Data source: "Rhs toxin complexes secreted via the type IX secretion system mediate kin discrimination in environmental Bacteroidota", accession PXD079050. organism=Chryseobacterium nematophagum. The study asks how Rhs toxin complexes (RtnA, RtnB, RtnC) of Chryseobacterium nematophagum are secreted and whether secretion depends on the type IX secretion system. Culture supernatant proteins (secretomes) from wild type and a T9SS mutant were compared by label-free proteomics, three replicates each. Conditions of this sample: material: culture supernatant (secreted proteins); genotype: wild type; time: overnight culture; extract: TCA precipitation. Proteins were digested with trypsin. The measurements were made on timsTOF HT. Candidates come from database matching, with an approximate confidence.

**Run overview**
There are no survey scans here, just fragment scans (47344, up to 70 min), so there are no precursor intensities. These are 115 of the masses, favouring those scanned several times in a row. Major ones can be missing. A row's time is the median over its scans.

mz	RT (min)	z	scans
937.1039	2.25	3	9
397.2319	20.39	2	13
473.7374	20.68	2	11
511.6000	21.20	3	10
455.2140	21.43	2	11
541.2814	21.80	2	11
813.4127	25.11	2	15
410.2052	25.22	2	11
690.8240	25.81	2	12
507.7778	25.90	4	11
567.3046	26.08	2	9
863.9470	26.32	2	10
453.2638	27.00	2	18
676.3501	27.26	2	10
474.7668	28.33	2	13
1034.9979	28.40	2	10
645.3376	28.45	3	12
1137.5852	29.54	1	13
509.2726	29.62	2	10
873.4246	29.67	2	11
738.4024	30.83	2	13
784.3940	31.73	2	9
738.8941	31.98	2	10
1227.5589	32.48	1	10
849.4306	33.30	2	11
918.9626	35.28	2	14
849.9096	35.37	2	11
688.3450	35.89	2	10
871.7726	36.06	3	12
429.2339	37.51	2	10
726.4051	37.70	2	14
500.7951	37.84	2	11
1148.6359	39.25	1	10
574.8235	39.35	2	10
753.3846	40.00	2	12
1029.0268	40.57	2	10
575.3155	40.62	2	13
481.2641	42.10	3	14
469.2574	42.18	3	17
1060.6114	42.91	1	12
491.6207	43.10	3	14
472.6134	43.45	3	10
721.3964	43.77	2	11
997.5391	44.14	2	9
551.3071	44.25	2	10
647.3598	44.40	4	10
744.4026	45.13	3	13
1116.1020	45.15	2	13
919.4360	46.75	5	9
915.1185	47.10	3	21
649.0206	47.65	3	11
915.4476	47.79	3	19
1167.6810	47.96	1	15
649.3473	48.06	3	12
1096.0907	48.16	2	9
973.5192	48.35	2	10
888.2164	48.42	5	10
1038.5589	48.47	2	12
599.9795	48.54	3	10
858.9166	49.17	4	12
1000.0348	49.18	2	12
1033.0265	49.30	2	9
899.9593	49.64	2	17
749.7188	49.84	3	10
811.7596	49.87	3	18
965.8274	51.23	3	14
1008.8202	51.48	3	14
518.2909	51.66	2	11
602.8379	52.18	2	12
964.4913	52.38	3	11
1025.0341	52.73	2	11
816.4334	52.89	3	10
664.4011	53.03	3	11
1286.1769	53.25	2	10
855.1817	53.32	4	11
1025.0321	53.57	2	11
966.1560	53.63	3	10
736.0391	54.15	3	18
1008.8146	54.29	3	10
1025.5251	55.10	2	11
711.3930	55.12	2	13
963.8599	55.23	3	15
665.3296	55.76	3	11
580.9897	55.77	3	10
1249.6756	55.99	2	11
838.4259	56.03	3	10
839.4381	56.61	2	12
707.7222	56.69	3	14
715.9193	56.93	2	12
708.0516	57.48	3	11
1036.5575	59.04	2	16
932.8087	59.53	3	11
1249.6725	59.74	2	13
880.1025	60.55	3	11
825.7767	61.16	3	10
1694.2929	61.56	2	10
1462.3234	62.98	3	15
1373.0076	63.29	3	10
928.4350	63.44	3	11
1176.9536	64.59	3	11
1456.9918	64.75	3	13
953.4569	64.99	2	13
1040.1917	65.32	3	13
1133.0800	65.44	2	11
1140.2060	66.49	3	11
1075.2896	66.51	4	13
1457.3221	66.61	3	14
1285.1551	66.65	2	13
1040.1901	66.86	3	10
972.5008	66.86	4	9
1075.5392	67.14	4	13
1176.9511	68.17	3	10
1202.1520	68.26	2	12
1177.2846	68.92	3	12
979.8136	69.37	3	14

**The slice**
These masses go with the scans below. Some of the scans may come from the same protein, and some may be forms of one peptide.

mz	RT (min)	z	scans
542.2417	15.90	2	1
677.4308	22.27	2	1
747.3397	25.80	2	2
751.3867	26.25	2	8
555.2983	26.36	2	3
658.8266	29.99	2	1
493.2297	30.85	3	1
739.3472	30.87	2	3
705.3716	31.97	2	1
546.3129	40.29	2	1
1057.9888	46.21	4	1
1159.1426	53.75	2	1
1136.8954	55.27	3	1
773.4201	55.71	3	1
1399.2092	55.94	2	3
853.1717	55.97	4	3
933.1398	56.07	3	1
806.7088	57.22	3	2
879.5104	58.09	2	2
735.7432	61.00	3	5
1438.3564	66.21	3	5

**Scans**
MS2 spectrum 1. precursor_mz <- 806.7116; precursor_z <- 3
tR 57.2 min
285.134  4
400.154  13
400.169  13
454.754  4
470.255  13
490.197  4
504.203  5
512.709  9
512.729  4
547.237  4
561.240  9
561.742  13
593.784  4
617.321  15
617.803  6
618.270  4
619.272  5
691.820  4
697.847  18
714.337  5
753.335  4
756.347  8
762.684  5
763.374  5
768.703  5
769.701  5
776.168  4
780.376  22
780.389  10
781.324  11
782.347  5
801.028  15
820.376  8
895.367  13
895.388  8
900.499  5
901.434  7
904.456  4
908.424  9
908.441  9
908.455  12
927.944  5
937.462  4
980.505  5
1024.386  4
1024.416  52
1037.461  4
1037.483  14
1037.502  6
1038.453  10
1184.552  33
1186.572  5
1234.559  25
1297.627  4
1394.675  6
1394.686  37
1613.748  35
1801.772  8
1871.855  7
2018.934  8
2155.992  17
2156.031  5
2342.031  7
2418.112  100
Peak assignments: 470.26 is y3 +WHK, 617.32 is y4 +F, 780.39 is y5 +Y, 908.44 is y6 +Q, 1037.48 is y7 +E, 1184.55 is y8 +F, 1297.63 is y9 +L, 1394.69 is y10 +P, 697.85 is y10^2, 1871.86 is y14, 2018.93 is y15 +F, 2155.99 is y16 +H, 400.17 is b3 +DFH, 547.24 is b4 +F, 618.27 is b5 +A, 781.32 is b6 +Y, 895.37 is b7 +N, 1024.42 is b8 +E, 512.71 is b8^2, 561.24 is b9^2 +P, 1234.56 is b10 +L, 1801.77 is b14, 927.94 is y14-NH3^2, 504.20 is b8-NH3^2, 753.34 is a6, 801.03 is precursor-NH3^3, 2418.11 is precursor, 285.13 is internal FH, 561.74 is b9^2 M+1
Assignment: DFHFAYNEPLFEQYFWHK - very strong

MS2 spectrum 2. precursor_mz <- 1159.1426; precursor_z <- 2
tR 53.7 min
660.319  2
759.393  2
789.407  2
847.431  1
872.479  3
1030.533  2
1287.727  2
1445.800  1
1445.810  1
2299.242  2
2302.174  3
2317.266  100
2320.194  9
Peak assignments: 1287.73 is y11, 1445.80 is y13 +SA, 660.32 is b6, 759.39 is b7 +V, 872.48 is b8 +I, 1030.53 is b10 +SA, 847.43 is b16-NH3^2, 2317.27 is precursor
Assignment: SDTEKVVISAPQDIINYVVVK - weak

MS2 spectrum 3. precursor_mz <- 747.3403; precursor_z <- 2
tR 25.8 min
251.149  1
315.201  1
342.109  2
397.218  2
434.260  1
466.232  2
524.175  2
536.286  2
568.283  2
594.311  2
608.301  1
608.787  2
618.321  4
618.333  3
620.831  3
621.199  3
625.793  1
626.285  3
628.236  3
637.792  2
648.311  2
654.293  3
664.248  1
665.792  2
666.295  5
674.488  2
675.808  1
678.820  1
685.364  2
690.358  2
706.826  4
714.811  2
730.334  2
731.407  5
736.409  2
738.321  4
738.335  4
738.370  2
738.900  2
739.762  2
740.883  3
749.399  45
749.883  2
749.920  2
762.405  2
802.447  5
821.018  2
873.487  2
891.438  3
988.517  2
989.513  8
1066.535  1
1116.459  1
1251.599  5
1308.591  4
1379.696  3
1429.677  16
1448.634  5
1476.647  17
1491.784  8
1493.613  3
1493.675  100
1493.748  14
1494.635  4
Peak assignments: 618.32 is y5, 731.41 is y6 +L, 802.45 is y7 +A, 873.49 is y8 +A, 988.52 is y9 +D, 568.28 is y10^2 +M(+15.99), 625.79 is y11^2 +D, 654.29 is y12^2 +G, 621.20 is b5, 628.24 is b6-CH4SO, 738.34 is precursor-H2O^2, 1493.68 is precursor
Assignment: WGDM(+15.99)DAALADKER - strong

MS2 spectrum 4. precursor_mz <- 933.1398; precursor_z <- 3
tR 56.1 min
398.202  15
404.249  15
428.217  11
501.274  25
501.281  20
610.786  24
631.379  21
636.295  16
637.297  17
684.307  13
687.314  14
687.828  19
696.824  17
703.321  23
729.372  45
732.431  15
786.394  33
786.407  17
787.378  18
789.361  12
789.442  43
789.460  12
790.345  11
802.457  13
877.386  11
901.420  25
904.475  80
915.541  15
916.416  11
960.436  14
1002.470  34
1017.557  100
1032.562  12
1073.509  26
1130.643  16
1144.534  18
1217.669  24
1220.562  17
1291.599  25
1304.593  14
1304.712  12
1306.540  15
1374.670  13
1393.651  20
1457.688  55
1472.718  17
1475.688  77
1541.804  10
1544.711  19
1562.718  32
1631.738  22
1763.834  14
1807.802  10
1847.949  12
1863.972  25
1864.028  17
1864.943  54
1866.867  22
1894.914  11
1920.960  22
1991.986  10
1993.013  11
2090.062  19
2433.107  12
Peak assignments: 404.25 is y4, 631.38 is y6 +NL, 732.43 is y7 +T, 789.44 is y8 +G, 904.48 is y9 +D, 1017.56 is y10 +I, 1130.64 is y11 +I, 1217.67 is y12 +S, 1304.71 is y13 +S, 703.32 is b8, 790.35 is b9 +S, 877.39 is b10 +S, 1220.56 is b13 +TIE, 1291.60 is b14 +A, 398.20 is b5-H2O, 960.44 is b11-H2O, 1073.51 is b12-H2O, 1475.69 is b16-H2O, 1562.72 is b17-H2O
Assignment: ATVSGTADSSTIEATTSSIIDGTNLLSGK - very strong

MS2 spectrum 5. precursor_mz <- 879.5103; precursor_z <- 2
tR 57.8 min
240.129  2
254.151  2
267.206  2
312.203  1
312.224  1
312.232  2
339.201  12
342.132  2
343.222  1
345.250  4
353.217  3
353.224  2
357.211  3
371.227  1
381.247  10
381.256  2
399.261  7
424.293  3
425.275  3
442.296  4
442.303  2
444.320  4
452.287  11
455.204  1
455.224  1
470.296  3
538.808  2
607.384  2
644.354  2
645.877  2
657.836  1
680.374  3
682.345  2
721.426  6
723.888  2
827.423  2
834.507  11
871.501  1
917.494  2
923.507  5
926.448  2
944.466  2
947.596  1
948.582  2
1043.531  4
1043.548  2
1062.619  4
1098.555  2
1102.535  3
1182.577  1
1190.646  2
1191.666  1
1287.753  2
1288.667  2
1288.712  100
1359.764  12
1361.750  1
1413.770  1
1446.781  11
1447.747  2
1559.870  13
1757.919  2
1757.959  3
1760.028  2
Peak assignments: 345.25 is y3 +VVK, 444.32 is y4 +V, 607.38 is y5 +Y, 721.43 is y6 +N, 834.51 is y7 +I, 947.60 is y8 +I, 1062.62 is y9 +D, 1191.67 is y10 +Q(+0.98), 1288.71 is y11 +P, 1359.76 is y12 +A, 680.37 is y12^2, 1446.78 is y13 +S, 723.89 is y13^2, 1559.87 is y14 +I, 312.22 is b3 +VVI, 399.26 is b4 +S, 470.30 is b5 +A, 1413.77 is b13, 381.25 is b4-H2O, 452.29 is b5-H2O, 442.30 is a5, 342.13 is internal PQ(+0.98)D, 371.23 is internal VISA, 682.35 is internal PQ(+0.98)DIIN
Assignment: VVISAPQ(+0.98)DIINYVVVK - very strong

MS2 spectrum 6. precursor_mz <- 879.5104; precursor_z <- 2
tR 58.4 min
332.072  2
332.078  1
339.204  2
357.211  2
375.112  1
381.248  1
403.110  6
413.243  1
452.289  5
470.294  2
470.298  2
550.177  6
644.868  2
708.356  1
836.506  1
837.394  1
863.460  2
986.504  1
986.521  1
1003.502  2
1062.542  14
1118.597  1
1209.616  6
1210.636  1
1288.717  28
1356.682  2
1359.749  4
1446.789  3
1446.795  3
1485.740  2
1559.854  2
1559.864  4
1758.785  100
The same precursor as scan 5. Shared peaks include that scan's b5, y11, y12, y13 and y14.
Peak assignments: 1288.72 is y11, 644.87 is y11^2, 1359.75 is y12 +A, 1446.79 is y13 +S, 1559.86 is y14 +I, 470.30 is b5, 381.25 is b4-H2O, 452.29 is b5-H2O
Assignment: VVISAPQ(+0.98)DIINYVVVK - weak; else VVISAPQDIIN(+0.98)YVVVK - very weak

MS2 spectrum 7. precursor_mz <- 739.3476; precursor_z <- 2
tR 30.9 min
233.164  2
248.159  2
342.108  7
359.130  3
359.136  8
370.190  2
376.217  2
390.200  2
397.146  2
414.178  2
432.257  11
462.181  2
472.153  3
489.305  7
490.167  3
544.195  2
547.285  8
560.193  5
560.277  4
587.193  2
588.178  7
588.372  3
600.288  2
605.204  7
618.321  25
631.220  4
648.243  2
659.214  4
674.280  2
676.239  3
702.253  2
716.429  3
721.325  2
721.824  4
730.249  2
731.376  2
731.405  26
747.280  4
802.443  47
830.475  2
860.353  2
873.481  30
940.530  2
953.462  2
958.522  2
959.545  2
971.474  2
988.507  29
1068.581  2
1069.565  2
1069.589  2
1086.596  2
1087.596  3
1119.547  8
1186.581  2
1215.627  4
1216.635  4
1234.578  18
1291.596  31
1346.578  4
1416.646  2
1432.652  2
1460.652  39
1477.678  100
Compared with scan 3, this peptide measures about 15.99 Da lighter. Recurring here: scan 3's y5, y6, y7, y8 and y9. Shifted by that mass, divided by the ion's charge: scan 3's b5 to 605.20, y10^2 to 560.28.
Peak assignments: 432.26 is y3 +KER, 547.29 is y4 +D, 618.32 is y5 +A, 731.41 is y6 +L, 802.44 is y7 +A, 873.48 is y8 +A, 988.51 is y9 +D, 1119.55 is y10 +M, 560.28 is y10^2, 1234.58 is y11 +D, 1291.60 is y12 +G, 359.14 is b3 +WGD, 605.20 is b5 +MD, 676.24 is b6 +A, 747.28 is b7 +A, 971.47 is y9-NH3, 587.19 is b5-H2O, 648.24 is a6, 1477.68 is precursor
Assignment: WGDMDAALADKER - very strong
Likely interfering peptide: FLEQQNQVLQTK [z=2] - 248.16 is y2, 376.22 is y3, 390.20 is b3, 489.31 is y4, 588.37 is y5, 716.43 is y6, 830.48 is y7, 1086.60 is y9, 1215.63 is y10

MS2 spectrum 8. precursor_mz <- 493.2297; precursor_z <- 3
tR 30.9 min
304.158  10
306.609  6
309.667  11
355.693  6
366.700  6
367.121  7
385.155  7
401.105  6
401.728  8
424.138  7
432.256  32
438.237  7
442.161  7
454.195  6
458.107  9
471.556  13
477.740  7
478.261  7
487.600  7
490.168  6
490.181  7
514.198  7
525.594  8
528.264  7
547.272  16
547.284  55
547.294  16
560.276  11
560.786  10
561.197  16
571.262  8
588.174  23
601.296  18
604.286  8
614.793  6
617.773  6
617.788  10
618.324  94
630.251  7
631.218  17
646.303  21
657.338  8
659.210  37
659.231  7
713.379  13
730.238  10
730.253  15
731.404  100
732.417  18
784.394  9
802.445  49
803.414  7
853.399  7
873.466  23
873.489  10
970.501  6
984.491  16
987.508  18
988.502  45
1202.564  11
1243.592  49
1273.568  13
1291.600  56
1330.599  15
The same neutral mass as scan 7, at another charge and at about the same time. Shared peaks include scan 7's y4, y5, y6, y7, y8, y9, y10^2 and y12.
Peak assignments: 304.16 is y2 +ER, 432.26 is y3 +K, 547.28 is y4 +D, 618.32 is y5 +A, 309.67 is y5^2, 731.40 is y6 +L, 802.45 is y7 +A, 401.73 is y7^2, 873.49 is y8 +A, 988.50 is y9 +D, 560.28 is y10^2 +M, 617.79 is y11^2 +D, 1291.60 is y12 +G, 646.30 is y12^2, 490.18 is b4, 601.30 is y5-NH3, 970.50 is y9-H2O, 1273.57 is y12-H2O
Assignment: WGDMDAALADKER - very strong

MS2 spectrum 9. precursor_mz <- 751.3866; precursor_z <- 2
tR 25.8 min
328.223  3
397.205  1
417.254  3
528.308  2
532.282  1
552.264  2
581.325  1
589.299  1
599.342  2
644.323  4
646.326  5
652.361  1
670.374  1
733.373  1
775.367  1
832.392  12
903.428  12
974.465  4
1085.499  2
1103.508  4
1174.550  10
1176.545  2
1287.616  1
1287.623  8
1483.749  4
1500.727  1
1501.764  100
Peak assignments: 417.25 is y4, 532.28 is y5 +D, 589.30 is y6 +G, 646.33 is y7 +G, 775.37 is y8 +E, 832.39 is y9 +G, 903.43 is y10 +A, 974.47 is y11 +A, 1103.51 is y12 +E, 552.26 is y12^2, 1174.55 is y13 +A, 1287.62 is y14 +L, 644.32 is y14^2, 328.22 is b3 +TLL, 528.31 is b5 +AE, 599.34 is b6 +A, 670.37 is b7 +A, 1085.50 is b12, 581.33 is b6-H2O, 652.36 is b7-H2O, 1501.76 is precursor
Assignment: TLLAEAAGEGGDGRGK - very strong

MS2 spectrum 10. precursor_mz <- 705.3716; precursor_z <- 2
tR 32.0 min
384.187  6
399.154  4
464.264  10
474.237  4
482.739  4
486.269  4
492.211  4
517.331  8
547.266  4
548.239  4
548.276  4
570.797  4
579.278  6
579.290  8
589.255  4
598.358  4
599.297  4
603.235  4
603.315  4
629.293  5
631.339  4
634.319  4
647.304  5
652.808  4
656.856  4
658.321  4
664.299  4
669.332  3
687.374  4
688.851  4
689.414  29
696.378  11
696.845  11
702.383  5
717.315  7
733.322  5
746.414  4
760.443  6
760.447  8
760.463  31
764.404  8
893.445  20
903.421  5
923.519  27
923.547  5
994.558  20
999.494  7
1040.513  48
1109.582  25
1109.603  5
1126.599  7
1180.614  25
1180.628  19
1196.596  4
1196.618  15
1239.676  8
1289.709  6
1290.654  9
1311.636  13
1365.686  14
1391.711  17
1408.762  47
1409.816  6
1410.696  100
Peak assignments: 517.33 is y5, 689.41 is y7 +AT, 760.46 is y8 +A, 923.52 is y9 +Y, 994.56 is y10 +A, 1109.58 is y11 +D, 1180.61 is y12 +A, 1290.65 is y13-H2O, 399.15 is b4-NH3, 696.85 is precursor-NH3^2
Assignment: TQADAYAATASVIK - very strong

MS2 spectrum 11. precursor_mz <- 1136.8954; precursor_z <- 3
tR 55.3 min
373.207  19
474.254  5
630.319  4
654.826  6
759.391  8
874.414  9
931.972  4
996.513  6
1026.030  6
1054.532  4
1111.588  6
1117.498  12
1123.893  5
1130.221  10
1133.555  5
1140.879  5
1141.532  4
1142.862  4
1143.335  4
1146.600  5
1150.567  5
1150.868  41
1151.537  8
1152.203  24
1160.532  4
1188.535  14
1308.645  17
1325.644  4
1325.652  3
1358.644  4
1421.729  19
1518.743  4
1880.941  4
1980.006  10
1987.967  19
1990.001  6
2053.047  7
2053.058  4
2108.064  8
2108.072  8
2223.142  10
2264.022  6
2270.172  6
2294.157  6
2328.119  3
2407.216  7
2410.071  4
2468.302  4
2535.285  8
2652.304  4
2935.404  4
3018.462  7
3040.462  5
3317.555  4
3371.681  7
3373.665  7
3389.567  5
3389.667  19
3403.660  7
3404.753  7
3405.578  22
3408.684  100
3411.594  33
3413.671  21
Peak assignments: 373.21 is y3 +PEK, 474.25 is y4 +T, 759.39 is y7 +PTS, 874.41 is y8 +D, 1117.50 is y10 +DQ, 1188.54 is y11 +A, 1358.64 is y13 +GL, 1987.97 is y20, 1308.65 is b12, 654.83 is b12^2, 1421.73 is b13 +I, 1880.94 is b18, 1980.01 is b19 +V, 1026.03 is b20^2 +A, 2108.06 is b21 +G, 1054.53 is b21^2, 1146.60 is b23^2 +LA, 2407.22 is b24 +D, 2535.29 is b25 +Q, 1325.65 is b26^2 +D, 2935.40 is b29 +PTS, 1518.74 is b30^2 +T, 931.97 is b18-H2O^2, 3018.46 is b30-H2O, 3408.68 is precursor
Assignment: SFVAERPYGMVAIPAGSFVAGLADQDPTSTPEK - strong

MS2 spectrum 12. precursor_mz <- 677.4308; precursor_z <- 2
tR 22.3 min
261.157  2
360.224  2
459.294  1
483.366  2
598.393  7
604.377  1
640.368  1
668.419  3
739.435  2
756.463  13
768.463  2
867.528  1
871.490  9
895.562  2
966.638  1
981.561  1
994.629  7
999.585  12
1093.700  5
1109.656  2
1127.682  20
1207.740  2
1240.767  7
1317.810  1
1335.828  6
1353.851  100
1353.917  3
Peak assignments: 261.16 is y2 +NK, 360.22 is y3 +V, 459.29 is y4 +V, 756.46 is y7 +PSL, 871.49 is y8 +D, 999.59 is y9 +K, 1127.68 is y10 +K, 1240.77 is y11 +L, 483.37 is b4, 598.39 is b5 +D, 895.56 is b8 +PSL, 994.63 is b9 +V, 1093.70 is b10 +V, 1207.74 is b11 +N, 604.38 is b11^2, 739.44 is y7-NH3, 966.64 is a9, 668.42 is precursor-H2O^2, 1353.85 is precursor
Assignment: ILKKDPSLVVNK - very strong

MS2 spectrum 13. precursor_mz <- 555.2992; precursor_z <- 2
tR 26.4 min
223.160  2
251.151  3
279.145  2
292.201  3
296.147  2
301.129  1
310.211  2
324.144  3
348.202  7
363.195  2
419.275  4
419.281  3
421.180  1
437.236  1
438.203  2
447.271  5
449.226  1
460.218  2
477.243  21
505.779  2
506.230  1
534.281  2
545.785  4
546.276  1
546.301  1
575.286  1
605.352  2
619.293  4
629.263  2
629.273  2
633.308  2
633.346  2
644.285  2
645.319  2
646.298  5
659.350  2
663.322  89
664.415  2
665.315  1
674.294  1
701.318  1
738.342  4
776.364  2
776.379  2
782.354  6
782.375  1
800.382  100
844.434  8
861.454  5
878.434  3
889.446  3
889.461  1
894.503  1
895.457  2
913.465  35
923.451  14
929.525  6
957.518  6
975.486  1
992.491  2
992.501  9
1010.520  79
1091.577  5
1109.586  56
Peak assignments: 363.20 is y3 +TSR, 477.24 is y4 +N, 663.32 is y5 +W, 800.38 is y6 +H, 913.47 is y7 +L, 1010.52 is y8 +P, 310.21 is b3 +VPL, 447.27 is b4 +H, 633.35 is b5 +W, 460.22 is y4-NH3, 645.32 is y5-H2O, 646.30 is y5-NH3, 782.38 is y6-H2O, 895.46 is y7-H2O, 992.50 is y8-H2O, 292.20 is b3-H2O, 419.28 is a4, 605.35 is a5, 1109.59 is precursor, 251.15 is internal LH, 301.13 is internal WN, 324.14 is internal HW, 348.20 is internal PLH, 534.28 is internal PLHW
Assignment: VPLHWNTSR - very strong

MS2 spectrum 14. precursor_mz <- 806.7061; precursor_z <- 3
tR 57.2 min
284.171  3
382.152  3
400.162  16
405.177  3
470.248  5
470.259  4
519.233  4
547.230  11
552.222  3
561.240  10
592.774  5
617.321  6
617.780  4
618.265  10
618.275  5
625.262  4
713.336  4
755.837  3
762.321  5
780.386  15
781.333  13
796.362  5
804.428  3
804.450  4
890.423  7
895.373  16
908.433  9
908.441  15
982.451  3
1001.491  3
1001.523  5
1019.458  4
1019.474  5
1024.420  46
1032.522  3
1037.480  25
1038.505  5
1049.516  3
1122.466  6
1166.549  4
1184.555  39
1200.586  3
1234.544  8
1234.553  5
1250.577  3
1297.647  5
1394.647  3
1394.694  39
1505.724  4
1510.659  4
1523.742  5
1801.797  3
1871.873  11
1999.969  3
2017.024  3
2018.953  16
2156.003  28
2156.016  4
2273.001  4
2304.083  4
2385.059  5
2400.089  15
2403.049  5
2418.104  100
Same precursor as scan 1 and at about the same time. Recurring here: scan 1's y6, y7, y8, y9, y10, y14, y15 and y16.
Peak assignments: 284.17 is y2 +HK, 470.25 is y3 +W, 617.32 is y4 +F, 780.39 is y5 +Y, 908.44 is y6 +Q, 1037.48 is y7 +E, 1184.56 is y8 +F, 592.77 is y8^2, 1297.65 is y9 +L, 1394.69 is y10 +P, 1523.74 is y11 +E, 1871.87 is y14 +AYN, 2018.95 is y15 +F, 2156.00 is y16 +H, 400.16 is b3 +DFH, 547.23 is b4 +F, 618.27 is b5 +A, 781.33 is b6 +Y, 895.37 is b7 +N, 1024.42 is b8 +E, 561.24 is b9^2 +P, 1234.55 is b10 +L, 617.78 is b10^2, 1510.66 is b12 +FE, 755.84 is b12^2, 1801.80 is b14 +QY, 1019.47 is y7-H2O, 1166.55 is y8-H2O, 1505.72 is y11-H2O, 382.15 is b3-H2O, 519.23 is a4, 2418.10 is precursor, 405.18 is internal FEQ
Assignment: DFHFAYNEPLFEQYFWHK - very strong

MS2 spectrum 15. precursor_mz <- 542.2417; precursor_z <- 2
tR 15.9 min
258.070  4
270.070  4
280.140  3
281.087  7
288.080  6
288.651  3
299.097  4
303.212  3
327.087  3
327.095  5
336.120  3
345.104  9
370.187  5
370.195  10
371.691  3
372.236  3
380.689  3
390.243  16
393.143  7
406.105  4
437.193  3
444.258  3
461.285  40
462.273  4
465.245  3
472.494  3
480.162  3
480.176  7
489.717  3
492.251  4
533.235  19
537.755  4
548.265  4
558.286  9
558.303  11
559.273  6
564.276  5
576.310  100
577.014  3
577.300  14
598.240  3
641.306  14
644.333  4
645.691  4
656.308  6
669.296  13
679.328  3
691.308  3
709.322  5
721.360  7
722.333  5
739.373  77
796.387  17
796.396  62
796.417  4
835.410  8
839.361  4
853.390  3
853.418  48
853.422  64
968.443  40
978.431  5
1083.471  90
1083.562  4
Peak assignments: 303.21 is y2 +KR, 390.24 is y3 +S, 461.29 is y4 +A, 576.31 is y5 +D, 739.37 is y6 +Y, 370.19 is y6^2, 796.40 is y7 +G, 853.42 is y8 +G, 968.44 is y9 +D, 288.08 is b3 +DDG, 345.10 is b4 +G, 372.24 is y3-H2O, 444.26 is y4-NH3, 558.30 is y5-H2O, 559.27 is y5-NH3, 280.14 is y5-NH3^2, 721.36 is y6-H2O, 722.33 is y6-NH3, 835.41 is y8-H2O, 270.07 is b3-H2O, 327.10 is b4-H2O, 533.24 is precursor-H2O^2, 1083.47 is precursor, 336.12 is internal GYD, 393.14 is internal DGGY
Assignment: DDGGYDASKR - very strong

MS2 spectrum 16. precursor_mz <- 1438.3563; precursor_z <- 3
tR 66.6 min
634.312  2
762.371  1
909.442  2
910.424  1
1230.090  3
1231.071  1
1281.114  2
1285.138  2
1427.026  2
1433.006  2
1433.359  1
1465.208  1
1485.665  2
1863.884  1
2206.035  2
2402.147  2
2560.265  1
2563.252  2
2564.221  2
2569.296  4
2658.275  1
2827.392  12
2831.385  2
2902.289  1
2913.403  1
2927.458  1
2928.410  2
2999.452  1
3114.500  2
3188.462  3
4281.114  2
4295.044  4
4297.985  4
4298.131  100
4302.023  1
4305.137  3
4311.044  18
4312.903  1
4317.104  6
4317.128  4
Peak assignments: no assignments
Assignment: no peptide assigned
Part of the spectrum fits: MDFSNASLGYLNATPAVTGPVDLNFTNTNYTIFQGTNNTK [z=3] - 634.31 is y6, 762.37 is y7, 909.44 is y8, 1485.67 is b14, 1863.88 is y16, 2206.04 is y19, 2402.15 is y21, 2827.39 is y26

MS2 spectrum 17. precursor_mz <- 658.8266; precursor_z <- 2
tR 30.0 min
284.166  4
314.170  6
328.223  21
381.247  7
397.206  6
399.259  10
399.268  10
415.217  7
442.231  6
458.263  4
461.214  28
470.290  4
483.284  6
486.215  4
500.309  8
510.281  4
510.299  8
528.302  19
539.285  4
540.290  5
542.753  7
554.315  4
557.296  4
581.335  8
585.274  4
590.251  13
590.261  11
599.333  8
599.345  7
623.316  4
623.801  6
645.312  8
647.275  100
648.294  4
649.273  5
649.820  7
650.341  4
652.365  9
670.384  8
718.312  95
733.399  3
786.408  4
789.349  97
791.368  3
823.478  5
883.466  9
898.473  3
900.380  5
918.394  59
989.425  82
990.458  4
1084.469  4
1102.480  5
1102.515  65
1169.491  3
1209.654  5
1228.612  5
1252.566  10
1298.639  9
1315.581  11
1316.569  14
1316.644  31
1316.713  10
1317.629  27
Against scan 9, the neutral mass is about 185.12 Da lighter. The peaks in common include that scan's b3, b5, b6 and b7. Moved by the same mass: that scan's y7 to 461.21 (y5 here), y8 to 590.25 (y6 here), y9 to 647.28 (y7 here), y10 to 718.31 (y8 here), y11 to 789.35 (y9 here).
Peak assignments: 461.21 is y5, 590.25 is y6 +E, 647.28 is y7 +G, 718.31 is y8 +A, 789.35 is y9 +A, 918.39 is y10 +E, 989.43 is y11 +A, 1102.52 is y12 +L, 328.22 is b3 +TLL, 399.26 is b4 +A, 528.30 is b5 +E, 599.35 is b6 +A, 670.38 is b7 +A, 900.38 is y10-H2O, 486.22 is y11-H2O^2, 542.75 is y12-H2O^2, 381.25 is b4-H2O, 510.30 is b5-H2O, 581.34 is b6-H2O, 652.37 is b7-H2O, 500.31 is a5, 649.82 is precursor-H2O^2, 1316.64 is precursor, 314.17 is internal LAE
Assignment: TLLAEAAGEGGDGR - very strong

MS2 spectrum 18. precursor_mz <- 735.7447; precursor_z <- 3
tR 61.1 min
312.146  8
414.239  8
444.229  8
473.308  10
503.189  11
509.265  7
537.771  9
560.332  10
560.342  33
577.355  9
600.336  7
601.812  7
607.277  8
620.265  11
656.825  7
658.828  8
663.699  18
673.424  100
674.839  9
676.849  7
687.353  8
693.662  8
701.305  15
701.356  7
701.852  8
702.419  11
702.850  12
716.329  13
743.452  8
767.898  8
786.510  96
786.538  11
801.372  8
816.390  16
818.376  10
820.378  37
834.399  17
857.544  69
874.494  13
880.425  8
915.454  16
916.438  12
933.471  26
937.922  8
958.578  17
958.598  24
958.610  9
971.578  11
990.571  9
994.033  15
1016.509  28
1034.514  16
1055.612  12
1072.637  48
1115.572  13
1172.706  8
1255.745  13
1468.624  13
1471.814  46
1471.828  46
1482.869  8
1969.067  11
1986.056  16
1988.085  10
Peak assignments: 473.31 is y4, 560.34 is y5 +S, 673.42 is y6 +I, 786.51 is y7 +I, 857.54 is y8 +A, 958.60 is y9 +T, 1072.64 is y10 +N, 820.38 is b8, 933.47 is b9 +I, 1034.51 is b10 +T, 1055.61 is y10-NH3, 577.36 is y11-H2O^2, 1482.87 is y14-H2O, 1988.09 is y19-NH3, 994.03 is y19-H2O^2, 687.35 is b7-H2O, 915.45 is b9-H2O, 916.44 is b9-NH3, 1016.51 is b10-H2O, 1115.57 is b11-H2O
Assignment: TVVGSFNDITVNTAIISNIVK - very strong

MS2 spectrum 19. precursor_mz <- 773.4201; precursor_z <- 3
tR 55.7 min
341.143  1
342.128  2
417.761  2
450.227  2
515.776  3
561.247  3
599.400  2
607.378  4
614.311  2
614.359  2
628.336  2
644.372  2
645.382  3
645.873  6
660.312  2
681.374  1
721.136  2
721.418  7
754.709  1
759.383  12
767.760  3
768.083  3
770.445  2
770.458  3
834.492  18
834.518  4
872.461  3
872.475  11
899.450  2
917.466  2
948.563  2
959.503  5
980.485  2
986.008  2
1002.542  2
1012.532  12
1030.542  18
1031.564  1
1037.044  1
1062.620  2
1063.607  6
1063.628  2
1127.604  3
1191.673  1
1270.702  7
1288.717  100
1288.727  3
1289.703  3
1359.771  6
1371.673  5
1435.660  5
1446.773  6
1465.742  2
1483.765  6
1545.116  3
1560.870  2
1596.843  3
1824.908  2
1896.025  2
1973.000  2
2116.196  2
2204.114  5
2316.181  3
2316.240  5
Compared with scan 5, the neutral mass is about 560.23 Da heavier. Shared peaks include scan 5's y5, y6, y7, y9, y10, y11, y12 and y13. Moved by the same mass: that scan's b3 to 872.48 (b8 here), b4 to 959.50 (b9 here), b5 to 1030.54 (b10 here).
Peak assignments: 607.38 is y5, 721.42 is y6 +N, 834.52 is y7 +I, 417.76 is y7^2, 1062.62 is y9 +DI, 1191.67 is y10 +Q(+0.98), 1288.72 is y11 +P, 1359.77 is y12 +A, 1446.77 is y13 +S, 2116.20 is y19, 561.25 is b5, 660.31 is b6 +V, 759.38 is b7 +V, 872.48 is b8 +I, 959.50 is b9 +S, 1030.54 is b10 +A, 515.78 is b10^2, 1127.60 is b11 +P, 1371.67 is b13 +Q(+0.98)D, 1037.04 is b19^2, 1270.70 is y11-H2O, 1012.53 is b10-H2O, 767.76 is precursor-NH3^3, 342.13 is internal PQ(+0.98)D, 1063.63 is y9 M+1
Assignment: SDTEKVVISAPQ(+0.98)DIINYVVVK - strong; else SDTEKVVISAPQDIIN(+0.98)YVVVK - very weak

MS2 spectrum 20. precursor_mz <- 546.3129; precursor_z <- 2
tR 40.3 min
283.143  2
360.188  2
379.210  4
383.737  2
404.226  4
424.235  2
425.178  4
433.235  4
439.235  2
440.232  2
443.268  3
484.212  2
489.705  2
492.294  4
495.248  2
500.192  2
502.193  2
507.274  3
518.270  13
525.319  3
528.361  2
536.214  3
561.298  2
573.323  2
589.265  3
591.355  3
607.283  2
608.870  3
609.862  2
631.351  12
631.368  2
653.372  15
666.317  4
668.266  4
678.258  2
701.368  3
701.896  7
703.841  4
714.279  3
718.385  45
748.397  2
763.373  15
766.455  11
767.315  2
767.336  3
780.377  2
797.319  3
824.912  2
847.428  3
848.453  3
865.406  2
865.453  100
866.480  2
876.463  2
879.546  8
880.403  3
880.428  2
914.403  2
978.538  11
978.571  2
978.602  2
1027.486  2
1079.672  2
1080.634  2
Peak assignments: 404.23 is y4, 518.27 is y5 +N, 631.35 is y6 +I, 718.39 is y7 +S, 865.45 is y8 +F, 433.24 is y8^2, 978.54 is y9 +L, 443.27 is b4-H2O
Assignment: ILFSINSAAR - very strong

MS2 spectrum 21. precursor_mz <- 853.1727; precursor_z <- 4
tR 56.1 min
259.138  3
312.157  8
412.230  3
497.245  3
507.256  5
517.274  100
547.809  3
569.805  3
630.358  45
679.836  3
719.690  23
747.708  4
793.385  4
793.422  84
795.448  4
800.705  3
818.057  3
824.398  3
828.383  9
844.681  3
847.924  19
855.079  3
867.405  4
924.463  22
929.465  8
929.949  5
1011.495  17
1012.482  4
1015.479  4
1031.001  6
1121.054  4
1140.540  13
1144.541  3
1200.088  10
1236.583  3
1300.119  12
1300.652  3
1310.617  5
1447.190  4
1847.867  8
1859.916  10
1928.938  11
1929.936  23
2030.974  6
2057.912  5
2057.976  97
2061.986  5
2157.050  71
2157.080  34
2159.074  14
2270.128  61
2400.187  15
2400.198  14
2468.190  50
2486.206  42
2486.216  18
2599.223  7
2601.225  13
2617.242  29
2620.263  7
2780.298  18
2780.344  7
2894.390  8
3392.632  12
Peak assignments: 517.27 is y5, 259.14 is y5^2, 630.36 is y6 +L, 793.42 is y7 +Y, 924.46 is y8 +M, 1011.50 is y9 +S, 1140.54 is y10 +E, 847.92 is b14^2, 1928.94 is b16 +YA, 2057.98 is b17 +E, 2157.05 is b18 +V, 719.69 is b18^3, 2270.13 is b19 +L, 1200.09 is b20^2 +E, 2486.21 is b21 +S, 2617.24 is b22 +M, 2780.30 is b23 +Y, 1447.19 is b24^2 +L, 497.25 is y9-H2O^2, 1236.58 is y11-NH3, 2468.19 is b21-H2O, 2599.22 is b22-H2O, 1300.12 is b22-H2O^2, 312.16 is internal PDV, 1929.94 is b16 M+1
Assignment: VPLHWNTSRYPDVEYAEVLESMYLPASSR - strong

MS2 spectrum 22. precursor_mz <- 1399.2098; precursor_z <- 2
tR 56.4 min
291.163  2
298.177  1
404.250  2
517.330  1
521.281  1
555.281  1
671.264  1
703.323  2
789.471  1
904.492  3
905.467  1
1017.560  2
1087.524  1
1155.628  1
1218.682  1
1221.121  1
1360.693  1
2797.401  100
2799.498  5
Same neutral mass as scan 4, in a different charge state and at about the same time. Shared peaks include that scan's b8, y4 and y10.
Peak assignments: 291.16 is y3 +SGK, 404.25 is y4 +L, 517.33 is y5 +L, 1017.56 is y10, 703.32 is b8, 2797.40 is precursor
Assignment: ATVSGTADSSTIEATTSSIIDGTNLLSGK - weak

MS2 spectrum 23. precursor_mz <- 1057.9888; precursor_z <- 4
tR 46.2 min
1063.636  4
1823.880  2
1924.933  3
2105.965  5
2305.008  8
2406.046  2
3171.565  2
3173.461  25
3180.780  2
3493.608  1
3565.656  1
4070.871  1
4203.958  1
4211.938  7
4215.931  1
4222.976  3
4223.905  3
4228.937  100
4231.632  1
Peak assignments: 2305.01 is y21, 2406.05 is y22 +T, 3565.66 is y32, 4070.87 is y37, 1823.88 is b17, 1924.93 is b18 +T, 4228.94 is precursor
Assignment: GTGIGDYAYLAQKEENLTPYQEYLEGQGGRDDGGYDASK - weak

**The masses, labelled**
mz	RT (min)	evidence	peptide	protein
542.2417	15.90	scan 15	DDGGYDASKR	gldK
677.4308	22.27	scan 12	ILKKDPSLVVNK	Putative auto-transporter adhesin head GIN domain-containing protein (A0A3M7LCZ9)
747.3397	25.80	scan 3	WGDM(+15.99)DAALADKER	gldK
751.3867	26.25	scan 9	TLLAEAAGEGGDGRGK	gldK
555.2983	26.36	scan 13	VPLHWNTSR	gldK
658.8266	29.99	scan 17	TLLAEAAGEGGDGR	gldK
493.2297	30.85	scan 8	WGDMDAALADKER	gldK
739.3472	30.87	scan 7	WGDMDAALADKER	gldK
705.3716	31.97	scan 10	TQADAYAATASVIK	a variant or close relative of Putative auto-transporter adhesin head GIN domain-containing protein (A0A3M7LCZ9)
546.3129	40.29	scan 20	ILFSINSAAR	Putative auto-transporter adhesin head GIN domain-containing protein (A0A3M7LCZ9)
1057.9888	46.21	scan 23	GTGIGDYAYLAQKEENLTPYQEYLEGQGGRDDGGYDASK (uncertain)	gldK, if the peptide is right
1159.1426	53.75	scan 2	SDTEKVVISAPQDIINYVVVK (uncertain)	Putative auto-transporter adhesin head GIN domain-containing protein (A0A3M7LCZ9), if the peptide is right
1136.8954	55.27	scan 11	SFVAERPYGMVAIPAGSFVAGLADQDPTSTPEK	gldK
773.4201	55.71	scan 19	SDTEKVVISAPQ(+0.98)DIINYVVVK (site uncertain)	Putative auto-transporter adhesin head GIN domain-containing protein (A0A3M7LCZ9)
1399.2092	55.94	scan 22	ATVSGTADSSTIEATTSSIIDGTNLLSGK (uncertain)	Putative auto-transporter adhesin head GIN domain-containing protein (A0A3M7LCZ9), if the peptide is right
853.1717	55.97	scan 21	VPLHWNTSRYPDVEYAEVLESMYLPASSR	gldK
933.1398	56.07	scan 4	ATVSGTADSSTIEATTSSIIDGTNLLSGK	Putative auto-transporter adhesin head GIN domain-containing protein (A0A3M7LCZ9)
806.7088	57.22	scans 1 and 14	DFHFAYNEPLFEQYFWHK	gldK
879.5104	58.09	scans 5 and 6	VVISAPQ(+0.98)DIINYVVVK	Putative auto-transporter adhesin head GIN domain-containing protein (A0A3M7LCZ9)
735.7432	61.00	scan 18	TVVGSFNDITVNTAIISNIVK	Putative auto-transporter adhesin head GIN domain-containing protein (A0A3M7LCZ9)
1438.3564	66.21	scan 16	unknown	-

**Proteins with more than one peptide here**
- Scans 1, 3, 7, 8, 9, 11, 13, 14, 15, 17 and 21: 8 peptides of Gliding motility lipoprotein GldK (gldK, A0A3M7L8S6). These scans cover residues 42-74, 111-126, 157-166, 171-199, 217-229 and 251-268 of its 471 residues. Scan 23 may belong here too.
- Scans 4, 5, 6, 10, 12, 18, 19 and 20: 7 peptides of Putative auto-transporter adhesin head GIN domain-containing protein (D1632_05585, A0A3M7LCZ9) or of its close relatives. Scans 2 and 22 may belong here too.